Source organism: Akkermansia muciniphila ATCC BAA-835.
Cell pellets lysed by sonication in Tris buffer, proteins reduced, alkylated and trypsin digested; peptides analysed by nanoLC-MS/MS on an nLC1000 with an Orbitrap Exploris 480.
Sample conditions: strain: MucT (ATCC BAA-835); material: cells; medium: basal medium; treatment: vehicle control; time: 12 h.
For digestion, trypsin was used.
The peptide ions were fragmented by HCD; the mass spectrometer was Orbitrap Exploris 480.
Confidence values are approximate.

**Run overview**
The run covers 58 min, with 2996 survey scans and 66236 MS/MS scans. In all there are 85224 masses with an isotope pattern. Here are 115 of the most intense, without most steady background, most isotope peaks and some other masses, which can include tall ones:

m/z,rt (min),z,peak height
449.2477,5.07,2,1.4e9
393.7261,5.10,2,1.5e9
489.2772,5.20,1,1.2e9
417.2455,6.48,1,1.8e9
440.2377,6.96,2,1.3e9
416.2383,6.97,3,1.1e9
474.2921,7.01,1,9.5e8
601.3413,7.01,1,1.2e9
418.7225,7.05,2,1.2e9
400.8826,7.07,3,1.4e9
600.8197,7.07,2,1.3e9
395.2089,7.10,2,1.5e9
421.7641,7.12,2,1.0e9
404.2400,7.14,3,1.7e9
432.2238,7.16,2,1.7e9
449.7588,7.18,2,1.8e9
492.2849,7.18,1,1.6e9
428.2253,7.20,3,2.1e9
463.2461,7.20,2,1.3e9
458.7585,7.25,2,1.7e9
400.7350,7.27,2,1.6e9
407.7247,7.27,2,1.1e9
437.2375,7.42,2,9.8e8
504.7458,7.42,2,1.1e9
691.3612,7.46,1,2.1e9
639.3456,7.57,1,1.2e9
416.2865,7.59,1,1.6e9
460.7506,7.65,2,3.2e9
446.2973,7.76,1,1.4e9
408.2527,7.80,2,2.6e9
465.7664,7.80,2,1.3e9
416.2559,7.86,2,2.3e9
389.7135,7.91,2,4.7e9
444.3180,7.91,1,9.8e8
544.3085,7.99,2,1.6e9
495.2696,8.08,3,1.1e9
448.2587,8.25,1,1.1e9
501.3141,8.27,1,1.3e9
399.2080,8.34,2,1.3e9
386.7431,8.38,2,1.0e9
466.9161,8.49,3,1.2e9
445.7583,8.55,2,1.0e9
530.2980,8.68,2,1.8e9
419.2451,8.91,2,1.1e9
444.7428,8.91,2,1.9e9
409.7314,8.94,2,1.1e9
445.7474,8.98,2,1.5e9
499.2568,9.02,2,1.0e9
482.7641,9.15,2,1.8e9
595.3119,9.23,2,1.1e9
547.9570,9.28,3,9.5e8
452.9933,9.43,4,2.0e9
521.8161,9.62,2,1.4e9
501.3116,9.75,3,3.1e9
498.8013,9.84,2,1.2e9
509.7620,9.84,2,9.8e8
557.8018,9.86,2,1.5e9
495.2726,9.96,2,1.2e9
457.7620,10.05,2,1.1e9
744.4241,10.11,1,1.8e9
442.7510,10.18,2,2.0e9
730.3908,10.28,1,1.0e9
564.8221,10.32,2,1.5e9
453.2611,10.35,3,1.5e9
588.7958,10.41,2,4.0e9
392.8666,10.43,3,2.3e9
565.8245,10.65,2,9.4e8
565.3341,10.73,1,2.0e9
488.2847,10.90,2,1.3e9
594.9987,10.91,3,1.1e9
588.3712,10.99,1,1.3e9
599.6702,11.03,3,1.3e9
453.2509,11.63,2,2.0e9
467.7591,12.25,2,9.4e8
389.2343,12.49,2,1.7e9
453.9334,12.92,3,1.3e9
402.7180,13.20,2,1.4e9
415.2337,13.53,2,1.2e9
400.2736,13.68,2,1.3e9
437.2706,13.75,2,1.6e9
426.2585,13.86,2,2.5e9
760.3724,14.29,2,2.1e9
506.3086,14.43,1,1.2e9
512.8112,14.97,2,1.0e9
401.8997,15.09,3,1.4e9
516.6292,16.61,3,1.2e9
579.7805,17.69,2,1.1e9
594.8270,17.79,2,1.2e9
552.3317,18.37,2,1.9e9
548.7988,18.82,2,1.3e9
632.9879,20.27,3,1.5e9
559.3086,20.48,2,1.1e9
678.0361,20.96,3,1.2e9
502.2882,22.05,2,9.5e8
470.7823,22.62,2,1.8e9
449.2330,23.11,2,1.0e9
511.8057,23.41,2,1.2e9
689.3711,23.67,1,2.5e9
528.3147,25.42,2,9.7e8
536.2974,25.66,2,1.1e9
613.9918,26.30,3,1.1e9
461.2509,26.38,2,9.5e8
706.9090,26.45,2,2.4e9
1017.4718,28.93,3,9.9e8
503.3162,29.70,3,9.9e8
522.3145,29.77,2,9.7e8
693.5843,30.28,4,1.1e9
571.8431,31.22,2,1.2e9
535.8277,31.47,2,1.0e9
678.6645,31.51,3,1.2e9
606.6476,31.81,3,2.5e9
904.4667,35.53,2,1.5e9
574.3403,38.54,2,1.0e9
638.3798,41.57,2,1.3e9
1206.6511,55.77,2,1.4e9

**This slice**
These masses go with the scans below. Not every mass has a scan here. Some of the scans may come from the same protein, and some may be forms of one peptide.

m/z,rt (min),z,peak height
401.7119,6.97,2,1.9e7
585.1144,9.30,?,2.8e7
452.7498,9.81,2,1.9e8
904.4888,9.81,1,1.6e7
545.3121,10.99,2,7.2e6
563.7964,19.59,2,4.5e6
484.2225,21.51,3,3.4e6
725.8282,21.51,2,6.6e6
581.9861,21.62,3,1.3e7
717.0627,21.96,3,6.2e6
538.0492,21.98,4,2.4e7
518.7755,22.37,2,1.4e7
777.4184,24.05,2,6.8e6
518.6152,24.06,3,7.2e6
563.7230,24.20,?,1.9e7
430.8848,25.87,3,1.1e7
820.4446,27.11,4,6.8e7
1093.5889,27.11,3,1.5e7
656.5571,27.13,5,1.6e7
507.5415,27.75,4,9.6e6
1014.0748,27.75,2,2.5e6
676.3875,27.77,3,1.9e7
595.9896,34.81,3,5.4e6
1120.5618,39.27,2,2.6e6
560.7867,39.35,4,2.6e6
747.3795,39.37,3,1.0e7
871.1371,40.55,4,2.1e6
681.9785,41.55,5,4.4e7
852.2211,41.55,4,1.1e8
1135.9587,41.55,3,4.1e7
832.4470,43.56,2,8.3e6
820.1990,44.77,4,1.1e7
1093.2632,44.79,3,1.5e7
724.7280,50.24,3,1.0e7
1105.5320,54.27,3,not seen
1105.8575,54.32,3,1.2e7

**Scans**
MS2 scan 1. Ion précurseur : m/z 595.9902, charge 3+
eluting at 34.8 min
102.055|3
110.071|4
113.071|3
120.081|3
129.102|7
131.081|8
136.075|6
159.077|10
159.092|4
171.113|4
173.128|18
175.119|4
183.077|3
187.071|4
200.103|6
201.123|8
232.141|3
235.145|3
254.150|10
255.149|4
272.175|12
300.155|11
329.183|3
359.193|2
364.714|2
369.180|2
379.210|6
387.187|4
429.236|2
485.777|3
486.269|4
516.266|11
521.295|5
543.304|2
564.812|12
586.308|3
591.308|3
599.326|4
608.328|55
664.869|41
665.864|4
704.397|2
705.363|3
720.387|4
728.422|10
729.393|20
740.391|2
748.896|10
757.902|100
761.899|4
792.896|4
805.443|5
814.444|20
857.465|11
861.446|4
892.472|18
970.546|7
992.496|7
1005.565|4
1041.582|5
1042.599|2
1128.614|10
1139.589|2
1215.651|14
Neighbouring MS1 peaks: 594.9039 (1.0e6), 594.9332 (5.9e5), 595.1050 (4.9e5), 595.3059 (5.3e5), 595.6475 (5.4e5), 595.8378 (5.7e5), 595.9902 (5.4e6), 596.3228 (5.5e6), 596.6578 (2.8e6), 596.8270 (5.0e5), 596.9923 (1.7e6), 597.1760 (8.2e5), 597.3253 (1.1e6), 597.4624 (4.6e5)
Fragment assignments: -
Best hit: unidentified

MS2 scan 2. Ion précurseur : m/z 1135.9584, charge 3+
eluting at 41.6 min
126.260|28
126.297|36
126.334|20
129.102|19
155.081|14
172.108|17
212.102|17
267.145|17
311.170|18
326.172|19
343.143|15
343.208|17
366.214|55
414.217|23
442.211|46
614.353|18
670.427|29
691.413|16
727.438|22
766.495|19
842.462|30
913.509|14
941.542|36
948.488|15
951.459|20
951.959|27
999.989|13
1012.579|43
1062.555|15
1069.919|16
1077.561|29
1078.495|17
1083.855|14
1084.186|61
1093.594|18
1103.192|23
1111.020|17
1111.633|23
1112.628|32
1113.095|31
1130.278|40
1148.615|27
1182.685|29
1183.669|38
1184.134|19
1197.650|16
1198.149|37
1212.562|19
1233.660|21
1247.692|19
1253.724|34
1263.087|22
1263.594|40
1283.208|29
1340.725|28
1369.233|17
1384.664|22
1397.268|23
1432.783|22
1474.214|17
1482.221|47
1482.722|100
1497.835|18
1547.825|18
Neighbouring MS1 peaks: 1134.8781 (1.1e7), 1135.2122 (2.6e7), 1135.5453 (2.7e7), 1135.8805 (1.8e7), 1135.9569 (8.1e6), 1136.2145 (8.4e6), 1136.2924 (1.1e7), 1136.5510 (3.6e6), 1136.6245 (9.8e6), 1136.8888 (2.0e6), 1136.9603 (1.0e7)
Fragment assignments:
* 343.208 = y3 +PAR
* 172.108 = y3(2+)
* 670.427 = y6 +LTL
* 941.542 = y9 +GVD
* 1012.579 = y10 +A
* 1182.685 = y12 +AV
* 1253.724 = y13 +A
* 691.413 = y14(2+) +K
* 614.353 = b6
* 727.438 = b7 +L
* 842.462 = b8 +D
* 913.509 = b9 +A
* 1197.650 = b23(2+)
* 1130.278 = p-NH3(3+)
* 1198.149 = b23(2+)+i
Best hit: KAITEALDAKLEEVQAQADKAAVAGVDLTLPAR
P(correct): 0.90
Close rivals: none in contention
Protein: Phenylalanine--tRNA ligase alpha subunit (pheS, B2UP39)

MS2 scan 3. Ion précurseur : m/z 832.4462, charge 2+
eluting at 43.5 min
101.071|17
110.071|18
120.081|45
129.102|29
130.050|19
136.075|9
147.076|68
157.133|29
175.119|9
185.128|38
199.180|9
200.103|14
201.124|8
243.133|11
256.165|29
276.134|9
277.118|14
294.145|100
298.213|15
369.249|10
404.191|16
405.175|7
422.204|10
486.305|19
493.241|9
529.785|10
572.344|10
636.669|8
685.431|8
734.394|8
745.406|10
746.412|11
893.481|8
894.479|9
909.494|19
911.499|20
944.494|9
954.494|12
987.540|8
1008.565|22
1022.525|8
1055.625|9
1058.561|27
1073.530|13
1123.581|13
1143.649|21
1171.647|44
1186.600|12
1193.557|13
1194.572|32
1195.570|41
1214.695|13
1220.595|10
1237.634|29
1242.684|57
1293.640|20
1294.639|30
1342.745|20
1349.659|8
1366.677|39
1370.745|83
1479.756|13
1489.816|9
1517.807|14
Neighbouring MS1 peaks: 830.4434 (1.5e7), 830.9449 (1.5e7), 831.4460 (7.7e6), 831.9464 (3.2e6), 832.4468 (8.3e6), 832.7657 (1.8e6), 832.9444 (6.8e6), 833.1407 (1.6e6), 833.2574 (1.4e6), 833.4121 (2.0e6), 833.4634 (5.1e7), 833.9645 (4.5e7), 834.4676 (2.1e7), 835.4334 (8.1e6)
Fragment assignments:
* 147.076 = y1 +Q
* 294.145 = y2 +F
* 422.204 = y3 +Q
* 493.241 = y4 +A
* 909.494 = y7 +RFL
* 1008.565 = y8 +V
* 1123.581 = y9 +D
* 1237.634 = y10 +N
* 1366.677 = y11 +E
* 1479.756 = y12 +I
* 185.128 = b2 +AL
* 298.213 = b3 +I
* 911.499 = b8
* 1058.561 = b9 +F
* 529.785 = b9(2+)
* 1171.647 = b10 +L
* 1242.684 = b11 +A
* 1370.745 = b12 +Q
* 1517.807 = b13 +F
* 130.050 = y1-NH3
* 276.134 = y2-H2O
* 277.118 = y2-NH3
* 404.191 = y3-H2O
* 405.175 = y3-NH3
* 1220.595 = y10-NH3
* 1349.659 = y11-NH3
* 893.481 = b8-H2O
* 157.133 = a2
* 1143.649 = a10
* 1214.695 = a11
* 1342.745 = a12
* 1489.816 = a13
* 200.103 = internal AQ
* 243.133 = internal IE
* 101.071 = Imm-Q
* 120.081 = Imm-F
* 894.479 = b8-H2O+i
Best hit: ALIENDVRFLAQFQ
P(correct): 0.99
Close rivals: none in contention
Protein: Phenylalanine--tRNA ligase alpha subunit (pheS, B2UP39)

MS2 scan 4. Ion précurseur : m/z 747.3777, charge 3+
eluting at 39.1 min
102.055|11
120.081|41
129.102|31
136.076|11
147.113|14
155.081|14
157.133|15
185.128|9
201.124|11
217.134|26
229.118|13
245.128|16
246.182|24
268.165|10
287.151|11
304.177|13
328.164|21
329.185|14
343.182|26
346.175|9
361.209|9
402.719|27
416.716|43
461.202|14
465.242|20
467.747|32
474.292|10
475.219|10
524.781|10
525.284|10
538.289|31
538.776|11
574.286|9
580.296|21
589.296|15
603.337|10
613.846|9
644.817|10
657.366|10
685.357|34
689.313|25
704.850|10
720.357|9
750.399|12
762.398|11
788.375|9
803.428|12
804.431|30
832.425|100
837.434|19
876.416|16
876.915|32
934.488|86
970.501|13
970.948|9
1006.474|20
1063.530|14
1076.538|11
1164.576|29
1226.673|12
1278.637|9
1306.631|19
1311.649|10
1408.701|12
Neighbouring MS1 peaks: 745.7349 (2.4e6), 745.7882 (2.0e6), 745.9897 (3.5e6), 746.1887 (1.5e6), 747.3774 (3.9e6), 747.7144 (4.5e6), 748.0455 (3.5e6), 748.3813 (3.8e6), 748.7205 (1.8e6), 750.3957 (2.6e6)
Fragment assignments:
* 147.113 = y1 +K
* 246.182 = y2 +V
* 361.209 = y3 +D
* 474.292 = y4 +I
* 603.337 = y5 +E
* 750.399 = y6 +F
* 837.434 = y7 +S
* 934.488 = y8 +P
* 467.747 = y8(2+)
* 1063.530 = y9 +E
* 1164.576 = y10 +T
* 1311.649 = y11 +F
* 1408.701 = y12 +P
* 704.850 = y12(2+)
* 304.177 = b2 +FR
* 538.289 = b4 +PH
* 685.357 = b5 +F
* 343.182 = b5(2+)
* 832.425 = b6 +F
* 416.716 = b6(2+)
* 465.242 = b7(2+) +P
* 1076.538 = b8 +F
* 538.776 = b8(2+)
* 589.296 = b9(2+) +T
* 1306.631 = b10 +E
* 129.102 = y1-H2O
* 287.151 = b2-NH3
* 580.296 = b9-H2O(2+)
* 644.817 = b10-H2O(2+)
* 657.366 = a5
* 804.431 = a6
* 1278.637 = a10
* 201.124 = internal ID-CO
* 217.134 = internal FP-CO
* 229.118 = internal ID
* 245.128 = internal FP
* 328.164 = internal PFT-H2O
* 346.175 = internal PFT
* 461.202 = internal EPSF
* 475.219 = internal PFTE
* 574.286 = internal PSFEI
* 689.313 = internal PSFEID
* 102.055 = Imm-E
* 120.081 = Imm-F
Best hit: FRPHFFPFTEPSFEIDVK
P(correct): 0.99
Close rivals: none in contention
Protein: Phenylalanine--tRNA ligase alpha subunit (pheS, B2UP39)

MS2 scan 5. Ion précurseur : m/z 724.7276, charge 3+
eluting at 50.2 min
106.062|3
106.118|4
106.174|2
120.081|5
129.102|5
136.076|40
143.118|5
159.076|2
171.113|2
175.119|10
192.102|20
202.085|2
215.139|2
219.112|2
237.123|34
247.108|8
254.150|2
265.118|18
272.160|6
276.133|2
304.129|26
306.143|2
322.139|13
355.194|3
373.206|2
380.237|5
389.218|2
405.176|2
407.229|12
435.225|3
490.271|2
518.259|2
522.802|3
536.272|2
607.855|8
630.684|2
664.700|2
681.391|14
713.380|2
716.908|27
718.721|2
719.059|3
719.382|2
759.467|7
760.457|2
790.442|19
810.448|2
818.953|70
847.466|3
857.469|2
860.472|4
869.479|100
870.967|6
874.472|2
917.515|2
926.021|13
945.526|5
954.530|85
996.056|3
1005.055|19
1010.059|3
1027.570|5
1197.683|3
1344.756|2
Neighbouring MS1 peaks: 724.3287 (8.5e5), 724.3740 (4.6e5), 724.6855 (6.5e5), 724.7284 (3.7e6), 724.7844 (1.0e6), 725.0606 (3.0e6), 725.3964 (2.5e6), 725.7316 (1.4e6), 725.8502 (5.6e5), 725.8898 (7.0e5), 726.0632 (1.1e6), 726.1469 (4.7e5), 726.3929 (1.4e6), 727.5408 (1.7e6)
Fragment assignments:
* 175.119 = y1 +R
* 759.467 = y6
* 380.237 = y6(2+)
* 522.802 = y9(2+) +GLD
* 607.855 = y11(2+) +GI
* 681.391 = y12(2+) +F
* 716.908 = y13(2+) +A
* 790.442 = y14(2+) +F
* 818.953 = y15(2+) +G
* 869.479 = y16(2+) +T
* 926.021 = y17(2+) +L
* 954.530 = y18(2+) +G
* 1005.055 = y19(2+) +T
* 265.118 = b2 +YT
* 322.139 = b3 +G
* 435.225 = b4 +L
* 536.272 = b5 +T
* 857.469 = y7-NH3
* 1027.570 = y9-NH3
* 1197.683 = y11-NH3
* 1344.756 = y12-NH3
* 810.448 = y15-NH3(2+)
* 860.472 = y16-H2O(2+)
* 945.526 = y18-H2O(2+)
* 996.056 = y19-H2O(2+)
* 247.108 = b2-H2O
* 304.129 = b3-H2O
* 518.259 = b5-H2O
* 237.123 = a2
* 407.229 = a4
* 718.721 = p-H2O(3+)
* 143.118 = internal GL-CO
* 159.076 = internal TG
* 171.113 = internal GL
* 215.139 = internal LT
* 219.112 = internal FA
* 254.150 = internal TGL-H2O
* 272.160 = internal TGL
* 276.133 = internal GFA
* 306.143 = internal TGF
* 373.206 = internal TGLT
* 389.218 = internal AFGI
* 120.081 = Imm-F
* 136.076 = Imm-Y
* 719.059 = p-H2O(3+)+i
Best hit: YTGLTGFAFGIGLDRLAMIR
P(correct): 0.99
Close rivals: none in contention
Protein: Phenylalanine--tRNA ligase alpha subunit (pheS, B2UP39)

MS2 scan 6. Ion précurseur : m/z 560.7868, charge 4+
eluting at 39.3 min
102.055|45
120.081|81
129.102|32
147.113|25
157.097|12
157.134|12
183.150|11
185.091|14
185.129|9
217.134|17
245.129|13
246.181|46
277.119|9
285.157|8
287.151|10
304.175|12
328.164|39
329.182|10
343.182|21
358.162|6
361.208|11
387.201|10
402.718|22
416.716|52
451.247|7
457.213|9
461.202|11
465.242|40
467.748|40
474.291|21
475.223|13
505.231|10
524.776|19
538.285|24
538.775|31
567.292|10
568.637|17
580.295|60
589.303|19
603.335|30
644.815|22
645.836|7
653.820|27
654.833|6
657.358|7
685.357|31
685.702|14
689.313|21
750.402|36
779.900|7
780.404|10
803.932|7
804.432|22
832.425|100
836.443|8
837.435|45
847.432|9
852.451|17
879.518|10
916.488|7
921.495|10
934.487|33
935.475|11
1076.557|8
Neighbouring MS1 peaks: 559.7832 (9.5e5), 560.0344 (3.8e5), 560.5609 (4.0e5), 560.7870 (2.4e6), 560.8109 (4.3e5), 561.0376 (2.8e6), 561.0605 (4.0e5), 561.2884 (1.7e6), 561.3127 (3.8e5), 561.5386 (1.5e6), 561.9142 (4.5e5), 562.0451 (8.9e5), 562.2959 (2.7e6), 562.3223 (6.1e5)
Same neutral mass as scan 4, at another charge and at about the same time. Shared peaks include scan 4's y2, y3, y4, y5, y6, y7, y8 and y8(2+).
Fragment assignments:
* 147.113 = y1 +K
* 246.181 = y2 +V
* 361.208 = y3 +D
* 474.291 = y4 +I
* 603.335 = y5 +E
* 750.402 = y6 +F
* 837.435 = y7 +S
* 934.487 = y8 +P
* 467.748 = y8(2+)
* 304.175 = b2 +FR
* 538.285 = b4 +PH
* 685.357 = b5 +F
* 343.182 = b5(2+)
* 832.425 = b6 +F
* 416.716 = b6(2+)
* 465.242 = b7(2+) +P
* 538.775 = b8(2+) +F
* 589.303 = b9(2+) +T
* 653.820 = b10(2+) +E
* 129.102 = y1-H2O
* 287.151 = b2-NH3
* 580.295 = b9-H2O(2+)
* 644.815 = b10-H2O(2+)
* 657.358 = a5
* 804.432 = a6
* 157.097 = internal PS-CO
* 185.091 = internal PS
* 217.134 = internal FP-CO
* 245.129 = internal FP
* 277.119 = internal FE
* 358.162 = internal EID
* 461.202 = internal EPSF
* 505.231 = internal FEID
* 689.313 = internal PSFEID
* 102.055 = Imm-E
* 120.081 = Imm-F
Best hit: FRPHFFPFTEPSFEIDVK
P(correct): 0.99
Close rivals: none in contention
Protein: Phenylalanine--tRNA ligase alpha subunit (pheS, B2UP39)

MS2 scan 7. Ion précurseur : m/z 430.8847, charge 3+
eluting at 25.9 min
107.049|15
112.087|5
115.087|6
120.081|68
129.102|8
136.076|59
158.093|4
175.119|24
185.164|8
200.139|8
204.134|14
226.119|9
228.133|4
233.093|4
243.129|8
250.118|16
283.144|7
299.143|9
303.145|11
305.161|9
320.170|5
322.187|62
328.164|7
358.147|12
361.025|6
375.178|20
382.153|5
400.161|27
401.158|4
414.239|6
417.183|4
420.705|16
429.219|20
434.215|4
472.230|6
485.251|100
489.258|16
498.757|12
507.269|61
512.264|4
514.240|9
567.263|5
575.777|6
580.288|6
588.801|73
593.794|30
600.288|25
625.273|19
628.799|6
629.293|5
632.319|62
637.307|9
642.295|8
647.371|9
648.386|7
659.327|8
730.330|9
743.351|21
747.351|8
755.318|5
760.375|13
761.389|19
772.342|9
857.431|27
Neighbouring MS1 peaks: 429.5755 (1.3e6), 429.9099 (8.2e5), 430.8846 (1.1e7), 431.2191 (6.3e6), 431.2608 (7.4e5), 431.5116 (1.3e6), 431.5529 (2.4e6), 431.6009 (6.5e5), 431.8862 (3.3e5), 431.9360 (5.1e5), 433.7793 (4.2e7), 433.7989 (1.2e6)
Fragment assignments: -
Best hit: no peptide assigned

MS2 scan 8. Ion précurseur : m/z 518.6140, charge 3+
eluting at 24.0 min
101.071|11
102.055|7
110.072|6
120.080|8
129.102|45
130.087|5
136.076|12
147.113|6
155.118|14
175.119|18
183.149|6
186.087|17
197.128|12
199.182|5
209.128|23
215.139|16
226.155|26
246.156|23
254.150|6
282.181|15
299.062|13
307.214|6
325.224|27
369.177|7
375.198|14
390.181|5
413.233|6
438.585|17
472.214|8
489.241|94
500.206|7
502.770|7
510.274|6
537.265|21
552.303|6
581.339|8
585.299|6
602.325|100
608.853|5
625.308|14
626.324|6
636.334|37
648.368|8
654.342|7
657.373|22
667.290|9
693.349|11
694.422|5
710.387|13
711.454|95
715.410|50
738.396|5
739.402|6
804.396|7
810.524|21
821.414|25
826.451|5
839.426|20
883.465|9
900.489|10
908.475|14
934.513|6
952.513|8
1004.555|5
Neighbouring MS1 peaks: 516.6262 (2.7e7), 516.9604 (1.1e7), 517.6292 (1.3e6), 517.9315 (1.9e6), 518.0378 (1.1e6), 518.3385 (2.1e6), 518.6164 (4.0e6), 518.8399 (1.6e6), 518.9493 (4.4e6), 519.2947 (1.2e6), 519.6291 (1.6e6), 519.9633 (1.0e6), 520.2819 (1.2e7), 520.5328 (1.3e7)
Fragment assignments:
* 175.119 = y1 +R
* 246.156 = y2 +A
* 375.198 = y3 +E
* 489.241 = y4 +N
* 602.325 = y5 +L
* 715.410 = y6 +L
* 900.489 = y8 +GQ
* 648.368 = y12(2+)
* 654.342 = b6
* 839.426 = b8 +GQ
* 952.513 = b9 +L
* 472.214 = y4-NH3
* 585.299 = y5-NH3
* 413.233 = y7-H2O(2+)
* 883.465 = y8-NH3
* 369.177 = b3-H2O
* 537.265 = b5-H2O
* 636.334 = b6-H2O
* 693.349 = b7-H2O
* 821.414 = b8-H2O
* 102.055 = a1
* 186.087 = internal GQ
* 226.155 = internal KP
* 101.071 = Imm-Q
Best hit: EEKPAVGQLLNEAR
P(correct): 0.99
Close rivals: none in contention
Protein: Phenylalanine--tRNA ligase alpha subunit (pheS, B2UP39)

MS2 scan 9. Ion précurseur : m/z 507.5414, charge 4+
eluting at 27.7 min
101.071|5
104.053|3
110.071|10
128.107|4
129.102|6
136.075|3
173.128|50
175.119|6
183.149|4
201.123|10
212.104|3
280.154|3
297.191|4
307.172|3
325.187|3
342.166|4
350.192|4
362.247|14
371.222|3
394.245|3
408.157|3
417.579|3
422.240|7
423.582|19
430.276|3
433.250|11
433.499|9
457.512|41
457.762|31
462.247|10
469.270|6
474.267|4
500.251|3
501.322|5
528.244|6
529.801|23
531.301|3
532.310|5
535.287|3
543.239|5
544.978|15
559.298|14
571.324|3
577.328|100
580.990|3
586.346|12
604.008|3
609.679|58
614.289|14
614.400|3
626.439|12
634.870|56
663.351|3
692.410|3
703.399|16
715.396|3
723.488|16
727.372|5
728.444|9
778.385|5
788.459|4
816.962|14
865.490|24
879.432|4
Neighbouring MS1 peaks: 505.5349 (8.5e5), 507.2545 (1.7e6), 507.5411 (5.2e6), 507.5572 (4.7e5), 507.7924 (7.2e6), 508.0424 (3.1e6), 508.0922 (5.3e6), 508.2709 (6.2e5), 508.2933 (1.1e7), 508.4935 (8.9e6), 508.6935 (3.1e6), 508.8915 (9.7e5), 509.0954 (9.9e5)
Fragment assignments:
* 175.119 = y1 +R
* 474.267 = y4 +EAV
* 529.801 = y9(2+)
* 586.346 = y10(2+) +L
* 634.870 = y11(2+) +P
* 423.582 = y11(3+)
* 703.399 = y12(2+) +H
* 469.270 = y12(3+)
* 788.459 = y14(2+) +GL
* 816.962 = y15(2+) +G
* 544.978 = y15(3+)
* 865.490 = y16(2+) +P
* 577.328 = y16(3+)
* 433.250 = y16(4+)
* 609.679 = y17(3+) +P
* 457.512 = y17(4+)
* 201.123 = b2 +SL
* 173.128 = a2
* 212.104 = internal PGG
* 325.187 = internal PGGL
* 422.240 = internal PPGGL
* 462.247 = internal PGGLH
* 559.298 = internal PPGGLH
* 110.071 = Imm-H
* 433.499 = y16(4+)+i
* 457.762 = y17(4+)+i
Best hit: SLPPGGLHPLTIVRDEAVR
P(correct): 0.99
Close rivals: none in contention
Protein: Phenylalanine--tRNA ligase alpha subunit (pheS, B2UP39)

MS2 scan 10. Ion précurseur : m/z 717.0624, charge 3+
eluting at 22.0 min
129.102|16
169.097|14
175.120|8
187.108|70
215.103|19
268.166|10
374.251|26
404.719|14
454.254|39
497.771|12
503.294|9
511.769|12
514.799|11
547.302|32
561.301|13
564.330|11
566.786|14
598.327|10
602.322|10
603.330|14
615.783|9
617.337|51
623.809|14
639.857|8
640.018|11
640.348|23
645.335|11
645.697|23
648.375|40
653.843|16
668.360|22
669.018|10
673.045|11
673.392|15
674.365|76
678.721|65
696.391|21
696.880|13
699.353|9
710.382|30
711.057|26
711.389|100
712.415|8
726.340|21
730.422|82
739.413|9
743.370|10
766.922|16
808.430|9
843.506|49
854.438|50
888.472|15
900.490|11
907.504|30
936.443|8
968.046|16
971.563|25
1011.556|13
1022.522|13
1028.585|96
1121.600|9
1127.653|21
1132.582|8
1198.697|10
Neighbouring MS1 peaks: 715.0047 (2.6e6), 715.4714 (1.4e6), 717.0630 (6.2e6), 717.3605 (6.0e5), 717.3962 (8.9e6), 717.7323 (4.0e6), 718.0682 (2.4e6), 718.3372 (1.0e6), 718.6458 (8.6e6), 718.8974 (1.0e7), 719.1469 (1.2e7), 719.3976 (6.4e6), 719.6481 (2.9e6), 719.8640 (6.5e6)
Fragment assignments:
* 374.251 = y3 +ARK
* 503.294 = y4 +E
* 617.337 = y5 +N
* 730.422 = y6 +L
* 843.506 = y7 +L
* 971.563 = y8 +Q
* 1028.585 = y9 +G
* 514.799 = y9(2+)
* 1127.653 = y10 +V
* 564.330 = y10(2+)
* 1198.697 = y11 +A
* 648.375 = y12(2+) +P
* 968.046 = y17(2+)
* 645.697 = y17(3+)
* 678.721 = y18(3+) +V
* 215.103 = b2 +DV
* 726.340 = b6
* 854.438 = b7 +K
* 1022.522 = b9 +PA
* 511.769 = b9(2+)
* 1121.600 = b10 +V
* 561.301 = b10(2+)
* 653.843 = b12(2+) +GQ
* 710.382 = b13(2+) +L
* 766.922 = b14(2+) +L
* 888.472 = b16(2+) +NE
* 129.102 = y1-H2O
* 1011.556 = y9-NH3
* 639.857 = y12-NH3(2+)
* 645.335 = b12-NH3(2+)
* 187.108 = a2
* 711.057 = p-H2O(3+)
* 711.389 = p-NH3(3+)
* 169.097 = internal PA
* 268.166 = internal PAV
Best hit: DVPREEKPAVGQLLNEARK
P(correct): 0.99
Close rivals: none in contention
Protein: Phenylalanine--tRNA ligase alpha subunit (pheS, B2UP39)

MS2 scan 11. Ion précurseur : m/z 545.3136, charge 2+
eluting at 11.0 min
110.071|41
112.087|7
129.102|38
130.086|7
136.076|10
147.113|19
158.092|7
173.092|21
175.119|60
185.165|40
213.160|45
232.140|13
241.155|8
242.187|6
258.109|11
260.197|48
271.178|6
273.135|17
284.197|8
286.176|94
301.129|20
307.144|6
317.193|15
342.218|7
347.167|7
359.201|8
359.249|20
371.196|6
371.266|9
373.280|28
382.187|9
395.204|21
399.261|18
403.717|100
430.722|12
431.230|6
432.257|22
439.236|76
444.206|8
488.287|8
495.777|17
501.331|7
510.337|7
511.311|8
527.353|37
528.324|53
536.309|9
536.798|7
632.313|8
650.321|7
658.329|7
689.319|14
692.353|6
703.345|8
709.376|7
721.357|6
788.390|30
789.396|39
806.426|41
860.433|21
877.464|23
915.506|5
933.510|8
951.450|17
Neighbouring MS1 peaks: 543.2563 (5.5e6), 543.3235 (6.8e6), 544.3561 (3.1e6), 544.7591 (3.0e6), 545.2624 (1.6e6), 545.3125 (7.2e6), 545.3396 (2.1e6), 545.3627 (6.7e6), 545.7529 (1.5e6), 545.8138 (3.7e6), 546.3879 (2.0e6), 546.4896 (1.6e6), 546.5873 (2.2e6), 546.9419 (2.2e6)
Fragment assignments:
* 175.119 = y1 +R
* 709.376 = y6
* 806.426 = y7 +P
* 403.717 = y7(2+)
* 877.464 = y8 +A
* 439.236 = y8(2+)
* 495.777 = y9(2+) +I
* 213.160 = b2 +VI
* 284.197 = b3 +A
* 915.506 = b9
* 158.092 = y1-NH3
* 692.353 = y6-NH3
* 789.396 = y7-NH3
* 395.204 = y7-NH3(2+)
* 860.433 = y8-NH3
* 430.722 = y8-NH3(2+)
* 185.165 = a2
* 536.309 = p-H2O(2+)
* 536.798 = p-NH3(2+)
* 632.313 = internal PGSAYR
* 112.087 = Imm-R-NH3
* 136.076 = Imm-Y
Best hit: VIAPGSAYRR
P(correct): 0.99
Close rivals: none in contention
Protein: Phenylalanine--tRNA ligase alpha subunit (pheS, B2UP39)
Probable co-eluting peptide: HYVLNDDGR [z=2] - y2 232.140, b2 301.129, y3 347.167, y6 689.319, y7 788.390, y8 951.450

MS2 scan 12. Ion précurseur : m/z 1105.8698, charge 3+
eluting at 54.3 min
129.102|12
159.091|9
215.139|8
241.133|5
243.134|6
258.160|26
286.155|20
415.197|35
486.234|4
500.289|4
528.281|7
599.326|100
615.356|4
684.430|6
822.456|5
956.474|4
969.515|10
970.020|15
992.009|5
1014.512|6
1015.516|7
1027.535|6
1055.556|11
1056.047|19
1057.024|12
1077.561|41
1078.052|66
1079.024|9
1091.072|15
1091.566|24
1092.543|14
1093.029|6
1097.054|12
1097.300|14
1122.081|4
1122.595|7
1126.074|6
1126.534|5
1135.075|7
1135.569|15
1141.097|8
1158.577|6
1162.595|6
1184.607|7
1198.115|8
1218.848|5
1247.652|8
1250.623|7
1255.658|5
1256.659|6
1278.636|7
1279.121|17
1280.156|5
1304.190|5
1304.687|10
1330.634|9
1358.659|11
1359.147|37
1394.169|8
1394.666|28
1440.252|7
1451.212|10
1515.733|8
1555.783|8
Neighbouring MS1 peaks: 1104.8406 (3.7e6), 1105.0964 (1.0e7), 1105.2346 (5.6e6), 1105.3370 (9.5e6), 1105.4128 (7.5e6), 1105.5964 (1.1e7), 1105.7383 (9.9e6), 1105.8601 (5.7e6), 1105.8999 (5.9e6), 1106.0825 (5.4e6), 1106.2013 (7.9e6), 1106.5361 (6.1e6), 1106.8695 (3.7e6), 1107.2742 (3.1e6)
Fragment assignments:
* 1078.052 = y20(2+)
* 1135.569 = y21(2+) +D
* 1250.623 = y23(2+) +MV
* 1279.121 = y24(2+) +G
* 1330.634 = y25(2+) +C
* 1394.666 = y27(2+) +AG
* 1451.212 = y28(2+) +I
* 1515.733 = y29(2+) +E
* 286.155 = b2 +WV
* 415.197 = b3 +E
* 528.281 = b4 +I
* 599.326 = b5 +A
* 1359.147 = b25(2+)
* 258.160 = a2
* 500.289 = a4
* 215.139 = internal EI-CO
* 243.134 = internal EI
* 159.091 = Imm-W
Best hit: WVEIAGCGMVDPN[+0.9840]VFEAVDRELGLDPGAQAR
P(correct): 0.60
Close rivals: none in contention
Protein: Phenylalanine--tRNA ligase alpha subunit (pheS, B2UP39), if the peptide is right

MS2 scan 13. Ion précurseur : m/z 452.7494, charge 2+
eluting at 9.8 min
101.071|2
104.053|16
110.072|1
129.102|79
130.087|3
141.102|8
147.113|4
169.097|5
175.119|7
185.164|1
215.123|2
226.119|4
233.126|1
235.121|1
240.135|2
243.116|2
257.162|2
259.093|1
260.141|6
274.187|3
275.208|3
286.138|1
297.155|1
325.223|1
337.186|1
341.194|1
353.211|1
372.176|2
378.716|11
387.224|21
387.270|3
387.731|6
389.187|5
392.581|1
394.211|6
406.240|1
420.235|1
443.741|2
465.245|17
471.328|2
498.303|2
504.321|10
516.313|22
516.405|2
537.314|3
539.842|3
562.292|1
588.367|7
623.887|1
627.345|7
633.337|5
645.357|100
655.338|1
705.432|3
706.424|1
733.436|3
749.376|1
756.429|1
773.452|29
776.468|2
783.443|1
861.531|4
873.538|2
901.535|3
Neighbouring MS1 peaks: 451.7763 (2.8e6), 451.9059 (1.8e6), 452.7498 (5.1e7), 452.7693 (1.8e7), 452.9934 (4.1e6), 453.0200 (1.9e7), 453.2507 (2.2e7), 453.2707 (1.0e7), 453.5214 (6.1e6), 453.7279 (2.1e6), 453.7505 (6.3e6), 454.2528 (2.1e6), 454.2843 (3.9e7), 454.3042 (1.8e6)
Fragment assignments:
* 175.119 = y1 +R
* 274.187 = y2 +V
* 387.270 = y3 +I
* 516.313 = y4 +E
* 645.357 = y5 +E
* 773.452 = y6 +K
* 387.224 = y6(2+)
* 260.141 = b2 +MK
* 389.187 = b3 +E
* 257.162 = y2-NH3
* 498.303 = y4-H2O
* 627.345 = y5-H2O
* 756.429 = y6-NH3
* 378.716 = y6-NH3(2+)
* 243.116 = b2-NH3
* 443.741 = p-H2O(2+)
* 259.093 = internal EE
* 372.176 = internal EEI
* 104.053 = Imm-M
Best hit: MKEEIVR
P(correct): 0.99
Close rivals: none in contention
Protein: Phenylalanine--tRNA ligase alpha subunit (pheS, B2UP39)
Probable co-eluting peptide: APQPAPAPAPSRPVPVKK [z=4] - y1 147.113, b2 169.097, y2 275.208, b3 297.155, b4 394.211, b5 465.245, y4 471.328, b7 633.337

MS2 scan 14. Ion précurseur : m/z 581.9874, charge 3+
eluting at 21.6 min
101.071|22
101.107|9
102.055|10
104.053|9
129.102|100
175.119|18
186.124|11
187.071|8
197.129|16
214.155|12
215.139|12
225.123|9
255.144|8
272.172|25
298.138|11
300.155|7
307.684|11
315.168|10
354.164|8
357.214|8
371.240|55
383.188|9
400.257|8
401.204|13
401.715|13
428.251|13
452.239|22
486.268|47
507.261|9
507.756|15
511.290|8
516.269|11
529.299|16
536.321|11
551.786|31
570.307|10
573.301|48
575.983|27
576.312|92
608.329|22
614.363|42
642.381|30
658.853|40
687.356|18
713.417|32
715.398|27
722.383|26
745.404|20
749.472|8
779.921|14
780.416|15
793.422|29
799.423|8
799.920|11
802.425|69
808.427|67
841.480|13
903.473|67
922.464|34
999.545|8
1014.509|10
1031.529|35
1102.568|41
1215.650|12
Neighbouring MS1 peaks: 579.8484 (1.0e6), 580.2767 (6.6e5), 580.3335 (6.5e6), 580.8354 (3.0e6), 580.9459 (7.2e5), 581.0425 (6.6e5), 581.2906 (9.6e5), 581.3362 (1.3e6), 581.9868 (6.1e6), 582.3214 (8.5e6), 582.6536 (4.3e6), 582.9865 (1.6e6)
Fragment assignments:
* 175.119 = y1 +R
* 272.172 = y2 +P
* 371.240 = y3 +V
* 486.268 = y4 +D
* 614.363 = y5 +K
* 307.684 = y5(2+)
* 745.404 = y6 +M
* 802.425 = y7 +G
* 401.715 = y7(2+)
* 903.473 = y8 +T
* 452.239 = y8(2+)
* 1031.529 = y9 +Q
* 516.269 = y9(2+)
* 1102.568 = y10 +A
* 551.786 = y10(2+)
* 1215.650 = y11 +L
* 608.329 = y11(2+)
* 658.853 = y12(2+) +T
* 715.398 = y13(2+) +L
* 779.921 = y14(2+) +E
* 808.427 = y15(2+) +G
* 186.124 = b2 +KG
* 315.168 = b3 +E
* 428.251 = b4 +L
* 529.299 = b5 +T
* 642.381 = b6 +L
* 713.417 = b7 +A
* 357.214 = b7(2+)
* 841.480 = b8 +Q
* 999.545 = b10 +TG
* 687.356 = b13(2+) +MKD
* 255.144 = y2-NH3
* 1014.509 = y9-NH3
* 507.261 = y9-H2O(2+)
* 507.756 = y9-NH3(2+)
* 799.423 = y15-H2O(2+)
* 799.920 = y15-NH3(2+)
* 298.138 = b3-NH3
* 511.290 = b5-H2O
* 101.107 = a1
* 400.257 = a4
* 575.983 = p-H2O(3+)
* 576.312 = p-NH3(3+)
* 187.071 = internal GE
* 197.129 = internal VP
* 215.139 = internal LT
* 300.155 = internal GEL
* 401.204 = internal GELT
* 101.071 = Imm-Q
* 102.055 = Imm-E
* 104.053 = Imm-M
* 780.416 = y14(2+)+i
Best hit: KGELTLAQTGMKDVPR
P(correct): 0.99
Close rivals: none in contention
Protein: Phenylalanine--tRNA ligase alpha subunit (pheS, B2UP39)

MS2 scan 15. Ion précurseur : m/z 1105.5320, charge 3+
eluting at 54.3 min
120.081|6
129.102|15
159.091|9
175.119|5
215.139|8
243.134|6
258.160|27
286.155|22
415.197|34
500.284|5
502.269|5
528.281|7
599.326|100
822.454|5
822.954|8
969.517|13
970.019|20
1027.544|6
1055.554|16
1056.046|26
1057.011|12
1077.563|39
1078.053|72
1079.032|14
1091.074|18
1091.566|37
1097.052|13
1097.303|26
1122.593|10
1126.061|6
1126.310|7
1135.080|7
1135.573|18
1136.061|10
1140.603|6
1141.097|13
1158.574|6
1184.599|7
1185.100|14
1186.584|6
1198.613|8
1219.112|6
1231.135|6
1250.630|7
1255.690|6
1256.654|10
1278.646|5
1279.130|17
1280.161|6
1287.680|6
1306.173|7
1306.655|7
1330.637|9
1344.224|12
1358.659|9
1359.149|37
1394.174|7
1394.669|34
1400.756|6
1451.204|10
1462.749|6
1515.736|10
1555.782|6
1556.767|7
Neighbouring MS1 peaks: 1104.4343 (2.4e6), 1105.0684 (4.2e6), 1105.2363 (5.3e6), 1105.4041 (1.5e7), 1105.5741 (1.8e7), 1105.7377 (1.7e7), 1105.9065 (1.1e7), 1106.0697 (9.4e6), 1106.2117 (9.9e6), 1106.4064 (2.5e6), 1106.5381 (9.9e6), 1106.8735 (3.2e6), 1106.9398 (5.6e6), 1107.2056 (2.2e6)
Fragment assignments:
* 175.119 = y1 +R
* 502.269 = y5
* 1077.563 = y20(2+)
* 1135.080 = y21(2+) +D
* 1184.599 = y22(2+) +V
* 1278.646 = y24(2+) +GM
* 1394.174 = y27(2+) +AGC
* 286.155 = b2 +WV
* 415.197 = b3 +E
* 528.281 = b4 +I
* 599.326 = b5 +A
* 1358.659 = b25(2+)
* 1126.061 = y21-H2O(2+)
* 1555.782 = y30-H2O(2+)
* 258.160 = a2
* 120.081 = Imm-F
* 159.091 = Imm-W
* 1135.573 = y21(2+)+i
* 1185.100 = y22(2+)+i
Best hit: WVEIAGCGMVDPNVFEAVDRELGLDPGAQAR
P(correct): 0.90
Close rivals: none in contention
Protein: Phenylalanine--tRNA ligase alpha subunit (pheS, B2UP39)

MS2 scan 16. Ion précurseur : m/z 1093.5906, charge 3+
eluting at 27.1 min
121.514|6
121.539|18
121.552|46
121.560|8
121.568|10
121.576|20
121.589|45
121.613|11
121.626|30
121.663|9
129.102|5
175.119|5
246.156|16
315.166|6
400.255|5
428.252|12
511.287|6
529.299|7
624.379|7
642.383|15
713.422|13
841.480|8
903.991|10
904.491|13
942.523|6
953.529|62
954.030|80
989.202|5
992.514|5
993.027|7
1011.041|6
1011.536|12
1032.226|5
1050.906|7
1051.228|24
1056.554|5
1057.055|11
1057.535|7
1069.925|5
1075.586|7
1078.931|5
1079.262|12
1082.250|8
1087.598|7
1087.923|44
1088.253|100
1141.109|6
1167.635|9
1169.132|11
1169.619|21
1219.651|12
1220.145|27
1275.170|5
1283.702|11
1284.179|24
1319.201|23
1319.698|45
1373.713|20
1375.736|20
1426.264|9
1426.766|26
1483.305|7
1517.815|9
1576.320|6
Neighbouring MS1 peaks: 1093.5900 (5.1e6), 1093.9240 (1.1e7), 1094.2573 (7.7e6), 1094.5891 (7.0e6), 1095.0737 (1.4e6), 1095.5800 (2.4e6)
Against scan 14, this peptide measures about 1534.81 Da heavier. The peaks in common include that scan's b3, b4, b5, b6, b7, b8 and y1. Shifted by that mass, divided by the ion's charge: that scan's y7(2+) to 1169.132 (y21(2+) here), y8(2+) to 1219.651 (y22(2+) here), y10(2+) to 1319.201 (y24(2+) here), y11(2+) to 1375.736 (y25(2+) here), y12(2+) to 1426.264 (y26(2+) here).
Fragment assignments:
* 175.119 = y1 +R
* 246.156 = y2 +A
* 1167.635 = y11
* 903.991 = y16(2+)
* 953.529 = y17(2+) +V
* 1011.041 = y18(2+) +D
* 1169.132 = y21(2+) +GMK
* 1219.651 = y22(2+) +T
* 1319.201 = y24(2+) +AQ
* 1375.736 = y25(2+) +L
* 1426.264 = y26(2+) +T
* 315.166 = b3 +KGE
* 428.252 = b4 +L
* 529.299 = b5 +T
* 642.383 = b6 +L
* 713.422 = b7 +A
* 841.480 = b8 +Q
* 942.523 = b9 +T
* 1373.713 = b13
* 992.514 = b18(2+)
* 1056.554 = b19(2+) +K
* 1275.170 = y23-NH3(2+)
* 511.287 = b5-H2O
* 624.379 = b6-H2O
* 400.255 = a4
* 1087.598 = p-H2O(3+)
* 1087.923 = p-NH3(3+)
* 904.491 = y16(2+)+i
* 954.030 = y17(2+)+i
* 1011.536 = y18(2+)+i
* 1057.055 = b19(2+)+i
* 1088.253 = p-NH3(3+)+i
* 1220.145 = y22(2+)+i
* 1319.698 = y24(2+)+i
* 1426.766 = y26(2+)+i
Best hit: KGELTLAQTGMKDVPREEKPAVGQLLNEAR
P(correct): 0.90
Close rivals: none in contention
Protein: Phenylalanine--tRNA ligase alpha subunit (pheS, B2UP39)

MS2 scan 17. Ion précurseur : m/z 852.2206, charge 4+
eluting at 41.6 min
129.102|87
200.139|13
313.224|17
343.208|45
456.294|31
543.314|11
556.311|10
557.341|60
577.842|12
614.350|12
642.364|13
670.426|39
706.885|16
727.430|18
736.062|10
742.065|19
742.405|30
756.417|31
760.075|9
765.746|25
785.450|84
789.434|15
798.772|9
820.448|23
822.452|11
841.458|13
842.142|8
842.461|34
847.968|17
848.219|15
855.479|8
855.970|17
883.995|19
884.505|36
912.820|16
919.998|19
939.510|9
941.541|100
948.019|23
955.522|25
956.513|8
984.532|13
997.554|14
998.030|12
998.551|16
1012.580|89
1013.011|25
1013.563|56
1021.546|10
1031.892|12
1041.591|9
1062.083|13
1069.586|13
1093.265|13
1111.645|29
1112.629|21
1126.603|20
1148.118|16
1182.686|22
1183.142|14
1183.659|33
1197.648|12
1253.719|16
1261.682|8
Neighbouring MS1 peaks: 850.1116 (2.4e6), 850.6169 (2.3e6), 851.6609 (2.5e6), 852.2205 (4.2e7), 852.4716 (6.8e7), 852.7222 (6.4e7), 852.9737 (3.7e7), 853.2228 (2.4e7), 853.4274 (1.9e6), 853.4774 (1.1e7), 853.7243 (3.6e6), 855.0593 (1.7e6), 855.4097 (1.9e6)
The same neutral mass as scan 2, at another charge and at about the same time. Shared peaks include scan 2's b8, b23(2+), y3, y6, y9, y10, y12 and y13.
Fragment assignments:
* 343.208 = y3 +PAR
* 456.294 = y4 +L
* 557.341 = y5 +T
* 670.426 = y6 +L
* 785.450 = y7 +D
* 941.541 = y9 +GV
* 1012.580 = y10 +A
* 1111.645 = y11 +V
* 1182.686 = y12 +A
* 1253.719 = y13 +A
* 883.995 = y18(2+)
* 948.019 = y19(2+) +Q
* 997.554 = y20(2+) +V
* 1062.083 = y21(2+) +E
* 1126.603 = y22(2+) +E
* 1183.142 = y23(2+) +L
* 855.479 = y25(3+) +AK
* 1031.892 = y30(3+)
* 1069.586 = y31(3+) +I
* 1093.265 = y32(3+) +A
* 200.139 = b2 +KA
* 313.224 = b3 +I
* 543.314 = b5 +TE
* 614.350 = b6 +A
* 727.430 = b7 +L
* 842.461 = b8 +D
* 1041.591 = b10 +AK
* 577.842 = b11(2+) +L
* 642.364 = b12(2+) +E
* 706.885 = b13(2+) +E
* 756.417 = b14(2+) +V
* 820.448 = b15(2+) +Q
* 855.970 = b16(2+) +A
* 919.998 = b17(2+) +Q
* 955.522 = b18(2+) +A
* 742.065 = b21(3+) +DKA
* 1148.118 = b22(2+) +A
* 765.746 = b22(3+)
* 1197.648 = b23(2+) +V
* 798.772 = b23(3+)
* 822.452 = b24(3+) +A
* 1261.682 = b25(2+) +G
* 841.458 = b25(3+)
* 912.820 = b27(3+) +VD
* 939.510 = y19-NH3(2+)
* 847.968 = p-NH3(4+)
* 742.405 = b21(3+)+i
* 848.219 = p-NH3(4+)+i
Best hit: KAITEALDAKLEEVQAQADKAAVAGVDLTLPAR
P(correct): 0.99
Close rivals: none in contention
Protein: Phenylalanine--tRNA ligase alpha subunit (pheS, B2UP39)

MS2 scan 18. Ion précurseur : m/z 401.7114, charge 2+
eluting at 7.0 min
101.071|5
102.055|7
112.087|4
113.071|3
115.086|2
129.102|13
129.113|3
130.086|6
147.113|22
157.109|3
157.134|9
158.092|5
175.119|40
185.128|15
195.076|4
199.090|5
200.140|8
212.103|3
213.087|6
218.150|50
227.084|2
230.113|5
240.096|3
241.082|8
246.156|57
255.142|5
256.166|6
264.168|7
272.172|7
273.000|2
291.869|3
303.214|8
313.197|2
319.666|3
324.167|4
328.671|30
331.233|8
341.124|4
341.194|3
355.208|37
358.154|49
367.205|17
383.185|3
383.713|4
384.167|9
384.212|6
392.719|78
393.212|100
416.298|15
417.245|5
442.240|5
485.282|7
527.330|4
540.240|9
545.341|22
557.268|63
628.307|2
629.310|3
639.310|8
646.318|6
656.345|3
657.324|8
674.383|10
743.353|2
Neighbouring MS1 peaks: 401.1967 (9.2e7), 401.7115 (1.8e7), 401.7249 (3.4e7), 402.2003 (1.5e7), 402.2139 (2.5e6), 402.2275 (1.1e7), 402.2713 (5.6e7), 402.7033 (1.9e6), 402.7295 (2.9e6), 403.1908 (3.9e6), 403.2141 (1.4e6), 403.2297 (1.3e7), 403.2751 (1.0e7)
Fragment assignments:
* 175.119 = y1 +R
* 246.156 = y2 +A
* 646.318 = y6
* 313.197 = b3 +RGV
* 442.240 = b4 +E
* 557.268 = b5 +D
* 628.307 = b6 +A
* 157.109 = y1-H2O
* 158.092 = y1-NH3
* 540.240 = b5-NH3
* 129.113 = a1
* 102.055 = Imm-E
* 112.087 = Imm-R-NH3
Best hit: RGVEDAR
P(correct): 0.99
Close rivals: none in contention
Protein: Phenylalanine--tRNA ligase alpha subunit (pheS, B2UP39)

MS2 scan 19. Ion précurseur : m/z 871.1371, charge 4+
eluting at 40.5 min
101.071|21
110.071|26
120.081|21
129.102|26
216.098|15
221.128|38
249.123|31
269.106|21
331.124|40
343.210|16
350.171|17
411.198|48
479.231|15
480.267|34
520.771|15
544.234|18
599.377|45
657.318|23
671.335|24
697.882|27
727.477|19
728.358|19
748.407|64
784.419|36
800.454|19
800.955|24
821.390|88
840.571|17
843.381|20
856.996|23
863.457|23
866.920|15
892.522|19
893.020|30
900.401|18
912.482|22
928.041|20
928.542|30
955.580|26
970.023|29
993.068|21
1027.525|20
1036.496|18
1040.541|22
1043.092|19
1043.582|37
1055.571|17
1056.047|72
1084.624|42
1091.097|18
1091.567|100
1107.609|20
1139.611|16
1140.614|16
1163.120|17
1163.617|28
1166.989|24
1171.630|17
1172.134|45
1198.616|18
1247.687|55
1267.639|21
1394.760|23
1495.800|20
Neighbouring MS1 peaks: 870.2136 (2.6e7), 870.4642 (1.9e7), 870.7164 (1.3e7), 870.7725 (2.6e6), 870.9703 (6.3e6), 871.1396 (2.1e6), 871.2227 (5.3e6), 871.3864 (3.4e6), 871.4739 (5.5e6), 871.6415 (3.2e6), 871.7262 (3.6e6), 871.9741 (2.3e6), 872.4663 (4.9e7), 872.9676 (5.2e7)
Fragment assignments:
* 343.210 = y3 +PAR
* 480.267 = y4 +H
* 821.390 = y7 +PED
* 411.198 = y7(2+)
* 269.106 = b2 +HM
* 544.234 = b5 +GFA
* 657.318 = b6 +L
* 728.358 = b7 +A
* 843.381 = b8 +D
* 900.401 = b9 +G
* 1166.989 = b21(2+)
* 110.071 = Imm-H
* 120.081 = Imm-F
Best hit: HMGFALADGPEIEDEFHCFDALNTPEDHPAR
P(correct): 0.90
Close rivals: none in contention
Protein: Phenylalanine--tRNA ligase alpha subunit (pheS, B2UP39)

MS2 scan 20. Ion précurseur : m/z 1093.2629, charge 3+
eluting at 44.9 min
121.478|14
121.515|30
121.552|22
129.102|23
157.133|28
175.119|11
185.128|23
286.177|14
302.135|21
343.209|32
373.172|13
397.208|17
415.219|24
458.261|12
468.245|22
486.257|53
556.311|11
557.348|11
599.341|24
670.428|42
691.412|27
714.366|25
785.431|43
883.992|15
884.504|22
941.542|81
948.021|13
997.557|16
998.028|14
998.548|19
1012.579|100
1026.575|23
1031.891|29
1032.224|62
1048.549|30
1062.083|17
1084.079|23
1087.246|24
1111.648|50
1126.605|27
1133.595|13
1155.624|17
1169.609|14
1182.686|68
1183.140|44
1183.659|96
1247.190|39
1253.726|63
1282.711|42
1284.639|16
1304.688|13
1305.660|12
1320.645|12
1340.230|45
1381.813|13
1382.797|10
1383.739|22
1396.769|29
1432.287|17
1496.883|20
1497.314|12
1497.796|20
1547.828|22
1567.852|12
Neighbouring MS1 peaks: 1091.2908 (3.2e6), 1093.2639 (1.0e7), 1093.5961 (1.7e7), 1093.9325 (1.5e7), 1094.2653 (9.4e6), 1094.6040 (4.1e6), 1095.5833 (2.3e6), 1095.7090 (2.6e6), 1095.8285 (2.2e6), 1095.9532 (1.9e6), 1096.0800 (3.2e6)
Against scan 17, this peptide measures about 128.09 Da lighter. Shared peaks include scan 17's y13, y18(2+), y19(2+), y20(2+), y21(2+), y22(2+), y23(2+) and y30(3+). Shifted by that mass, divided by the ion's charge: that scan's b5 to 415.219 (b4 here), b6 to 486.257 (b5 here), b7 to 599.341 (b6 here), b8 to 714.366 (b7 here), b23(2+) to 1133.595 (b22(2+) here).
Fragment assignments:
* 175.119 = y1 +R
* 343.209 = y3 +PA
* 670.428 = y6 +LTL
* 941.542 = y9 +GVD
* 1012.579 = y10 +A
* 1111.648 = y11 +V
* 1182.686 = y12 +A
* 1253.726 = y13 +A
* 1381.813 = y14 +K
* 691.412 = y14(2+)
* 883.992 = y18(2+)
* 948.021 = y19(2+) +Q
* 997.557 = y20(2+) +V
* 1062.083 = y21(2+) +E
* 1126.605 = y22(2+) +E
* 1183.140 = y23(2+) +L
* 1247.190 = y24(2+) +K
* 1282.711 = y25(2+) +A
* 1340.230 = y26(2+) +D
* 1396.769 = y27(2+) +L
* 1432.287 = y28(2+) +A
* 1031.891 = y30(3+) +TE
* 185.128 = b2 +AI
* 286.177 = b3 +T
* 415.219 = b4 +E
* 486.257 = b5 +A
* 599.341 = b6 +L
* 714.366 = b7 +D
* 1026.575 = b10 +AKL
* 1155.624 = b11 +E
* 1383.739 = b13 +EV
* 1048.549 = b20(2+)
* 1133.595 = b22(2+) +AV
* 1304.688 = b26(2+)
* 397.208 = b4-H2O
* 468.245 = b5-H2O
* 157.133 = a2
* 458.261 = a5
* 302.135 = internal TEA
* 1032.224 = y30(3+)+i
Best hit: AITEALDAKLEEVQAQADKAAVAGVDLTLPAR
P(correct): 0.99
Close rivals: none in contention
Protein: Phenylalanine--tRNA ligase alpha subunit (pheS, B2UP39)

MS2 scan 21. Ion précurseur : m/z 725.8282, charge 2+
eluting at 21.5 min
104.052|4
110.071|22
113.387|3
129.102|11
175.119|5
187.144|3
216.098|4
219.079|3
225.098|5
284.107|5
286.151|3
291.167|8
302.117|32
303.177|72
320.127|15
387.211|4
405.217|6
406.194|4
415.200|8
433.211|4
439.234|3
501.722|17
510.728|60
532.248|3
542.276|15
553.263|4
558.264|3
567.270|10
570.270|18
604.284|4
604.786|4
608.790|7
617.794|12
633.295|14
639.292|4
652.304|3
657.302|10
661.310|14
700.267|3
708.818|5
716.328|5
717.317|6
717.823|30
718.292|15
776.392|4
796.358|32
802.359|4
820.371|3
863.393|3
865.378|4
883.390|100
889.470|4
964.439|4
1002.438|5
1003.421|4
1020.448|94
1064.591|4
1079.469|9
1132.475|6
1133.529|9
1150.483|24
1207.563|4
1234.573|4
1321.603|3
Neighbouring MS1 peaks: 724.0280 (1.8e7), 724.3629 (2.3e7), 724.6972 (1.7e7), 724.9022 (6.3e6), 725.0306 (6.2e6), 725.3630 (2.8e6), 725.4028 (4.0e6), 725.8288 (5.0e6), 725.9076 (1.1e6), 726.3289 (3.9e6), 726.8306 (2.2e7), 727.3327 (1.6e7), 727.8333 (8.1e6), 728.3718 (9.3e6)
Fragment assignments:
* 291.167 = y3 +SGK
* 406.194 = y4 +D
* 553.263 = y5 +F
* 716.328 = y6 +Y
* 863.393 = y7 +F
* 964.439 = y8 +T
* 1079.469 = y9 +D
* 1207.563 = y10 +K
* 604.284 = y10(2+)
* 129.102 = y1-H2O
* 216.098 = a2
* 717.317 = p-NH3(2+)
* 604.786 = y10(2+)+i
Best hit: NEKDTFYFDSGK
P(correct): 0.90
Close rivals: none in contention
Protein: Phenylalanine--tRNA ligase alpha subunit (pheS, B2UP39)

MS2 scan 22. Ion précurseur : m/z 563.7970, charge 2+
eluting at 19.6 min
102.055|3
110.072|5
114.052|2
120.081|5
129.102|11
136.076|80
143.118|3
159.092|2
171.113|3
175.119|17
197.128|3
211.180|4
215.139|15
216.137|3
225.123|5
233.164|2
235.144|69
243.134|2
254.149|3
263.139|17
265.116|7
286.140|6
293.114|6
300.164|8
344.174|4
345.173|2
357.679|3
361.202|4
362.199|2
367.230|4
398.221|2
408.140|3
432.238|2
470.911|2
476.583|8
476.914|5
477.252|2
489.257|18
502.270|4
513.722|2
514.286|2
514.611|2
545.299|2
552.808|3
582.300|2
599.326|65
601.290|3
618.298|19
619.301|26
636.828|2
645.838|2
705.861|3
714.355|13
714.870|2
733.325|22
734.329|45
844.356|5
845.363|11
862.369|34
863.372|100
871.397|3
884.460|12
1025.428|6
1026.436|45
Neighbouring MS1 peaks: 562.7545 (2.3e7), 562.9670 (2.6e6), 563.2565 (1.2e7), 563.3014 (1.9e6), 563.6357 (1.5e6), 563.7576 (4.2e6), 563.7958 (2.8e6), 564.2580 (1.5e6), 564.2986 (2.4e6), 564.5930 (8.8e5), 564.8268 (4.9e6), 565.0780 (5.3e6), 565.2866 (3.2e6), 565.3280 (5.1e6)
Fragment assignments:
* 175.119 = y1 +R
* 502.270 = y5
* 599.326 = y6 +P
* 300.164 = y6(2+)
* 714.355 = y7 +D
* 357.679 = y7(2+)
* 884.460 = y9 +GL
* 243.134 = b2 +EL
* 582.300 = y6-NH3
* 225.123 = b2-H2O
* 102.055 = a1
* 215.139 = a2
Best hit: ELGLDPGAQAR
P(correct): 0.99
Close rivals: none in contention
Protein: Phenylalanine--tRNA ligase alpha subunit (pheS, B2UP39)
Probable co-eluting peptide: VYEDEGAWR [z=2] - b2 263.139, y3 432.238, y4 489.257, y5 618.298, y6 733.325, y7 862.369, y8 1025.428

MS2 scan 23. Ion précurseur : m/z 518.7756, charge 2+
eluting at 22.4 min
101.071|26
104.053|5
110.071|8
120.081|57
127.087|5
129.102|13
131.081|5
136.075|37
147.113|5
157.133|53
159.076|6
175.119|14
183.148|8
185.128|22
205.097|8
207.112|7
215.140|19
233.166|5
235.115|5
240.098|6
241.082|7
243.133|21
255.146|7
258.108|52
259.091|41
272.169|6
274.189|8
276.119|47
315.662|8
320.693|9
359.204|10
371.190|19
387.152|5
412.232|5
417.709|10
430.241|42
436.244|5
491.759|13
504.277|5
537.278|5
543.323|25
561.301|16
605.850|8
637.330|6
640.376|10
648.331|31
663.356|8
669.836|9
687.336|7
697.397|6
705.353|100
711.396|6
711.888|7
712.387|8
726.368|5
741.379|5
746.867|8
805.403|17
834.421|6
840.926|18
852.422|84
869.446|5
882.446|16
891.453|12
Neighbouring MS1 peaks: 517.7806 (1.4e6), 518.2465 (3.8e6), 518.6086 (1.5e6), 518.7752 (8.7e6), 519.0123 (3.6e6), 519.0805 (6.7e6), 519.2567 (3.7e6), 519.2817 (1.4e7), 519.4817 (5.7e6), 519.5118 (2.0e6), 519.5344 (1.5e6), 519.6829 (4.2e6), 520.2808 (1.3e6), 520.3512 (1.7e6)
Fragment assignments:
* 175.119 = y1 +R
* 274.189 = y2 +V
* 504.277 = y4 +TE
* 561.301 = y5 +G
* 648.331 = y6 +S
* 705.353 = y7 +G
* 852.422 = y8 +F
* 185.128 = b2 +AL
* 315.662 = y6-H2O(2+)
* 687.336 = y7-H2O
* 417.709 = y8-H2O(2+)
* 157.133 = a2
* 120.081 = Imm-F
Best hit: ALFGSGTEVR
P(correct): 0.99
Close rivals: none in contention
Protein: Phenylalanine--tRNA ligase alpha subunit (pheS, B2UP39)
Probable co-eluting peptide: SALPHNKTQRFEAEATLGPLASPR [z=5] - b2 159.076, y3 359.204, y4 430.241, y5 543.323, y6 640.376, y7 697.397

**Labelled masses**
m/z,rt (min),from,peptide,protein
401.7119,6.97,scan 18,RGVEDAR,pheS
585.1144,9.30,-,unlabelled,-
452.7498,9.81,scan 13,MKEEIVR,pheS
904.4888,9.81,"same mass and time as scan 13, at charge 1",MKEEIVR,pheS
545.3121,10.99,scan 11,VIAPGSAYRR,pheS
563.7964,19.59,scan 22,ELGLDPGAQAR,pheS
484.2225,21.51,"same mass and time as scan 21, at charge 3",NEKDTFYFDSGK,pheS
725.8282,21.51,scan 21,NEKDTFYFDSGK,pheS
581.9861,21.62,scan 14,KGELTLAQTGMKDVPR,pheS
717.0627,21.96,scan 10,DVPREEKPAVGQLLNEARK,pheS
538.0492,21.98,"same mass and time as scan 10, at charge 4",DVPREEKPAVGQLLNEARK,pheS
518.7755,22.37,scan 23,ALFGSGTEVR,pheS
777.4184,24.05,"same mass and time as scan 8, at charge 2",EEKPAVGQLLNEAR,pheS
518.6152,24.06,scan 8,EEKPAVGQLLNEAR,pheS
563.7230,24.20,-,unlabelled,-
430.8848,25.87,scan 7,unlabelled,-
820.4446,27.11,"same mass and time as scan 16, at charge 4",KGELTLAQTGMKDVPREEKPAVGQLLNEAR,pheS
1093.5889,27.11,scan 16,KGELTLAQTGMKDVPREEKPAVGQLLNEAR,pheS
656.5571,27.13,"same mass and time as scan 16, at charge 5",KGELTLAQTGMKDVPREEKPAVGQLLNEAR,pheS
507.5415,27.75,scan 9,SLPPGGLHPLTIVRDEAVR,pheS
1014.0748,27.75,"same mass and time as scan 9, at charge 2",SLPPGGLHPLTIVRDEAVR,pheS
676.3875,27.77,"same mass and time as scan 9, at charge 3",SLPPGGLHPLTIVRDEAVR,pheS
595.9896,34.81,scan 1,unlabelled,-
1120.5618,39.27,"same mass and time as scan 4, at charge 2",FRPHFFPFTEPSFEIDVK,pheS
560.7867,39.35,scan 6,FRPHFFPFTEPSFEIDVK,pheS
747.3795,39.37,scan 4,FRPHFFPFTEPSFEIDVK,pheS
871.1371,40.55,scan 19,HMGFALADGPEIEDEFHCFDALNTPEDHPAR,pheS
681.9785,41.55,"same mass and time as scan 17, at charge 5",KAITEALDAKLEEVQAQADKAAVAGVDLTLPAR,pheS
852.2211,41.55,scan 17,KAITEALDAKLEEVQAQADKAAVAGVDLTLPAR,pheS
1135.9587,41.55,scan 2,KAITEALDAKLEEVQAQADKAAVAGVDLTLPAR,pheS
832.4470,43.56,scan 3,ALIENDVRFLAQFQ,pheS
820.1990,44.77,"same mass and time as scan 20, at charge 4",AITEALDAKLEEVQAQADKAAVAGVDLTLPAR,pheS
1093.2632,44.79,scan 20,AITEALDAKLEEVQAQADKAAVAGVDLTLPAR,pheS
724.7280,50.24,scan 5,YTGLTGFAFGIGLDRLAMIR,pheS
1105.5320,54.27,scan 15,WVEIAGCGMVDPNVFEAVDRELGLDPGAQAR,pheS
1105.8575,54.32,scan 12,WVEIAGCGMVDPN[+0.9840]VFEAVDRELGLDPGAQAR (uncertain),"pheS, if the peptide is right"

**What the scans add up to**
- Scans 2, 3, 4, 5, 6, 8, 9, 10, 11, 13, 14, 15, 16, 17, 18, 19, 20, 21, 22 and 23: 18 peptides of Phenylalanine--tRNA ligase alpha subunit (pheS, B2UP39). These scans cover residues 1-7, 23-29, 36-117, 121-163, 186-195, 233-260, 270-320 and 328-341 of its 341 residues. Scan 12 may belong here too.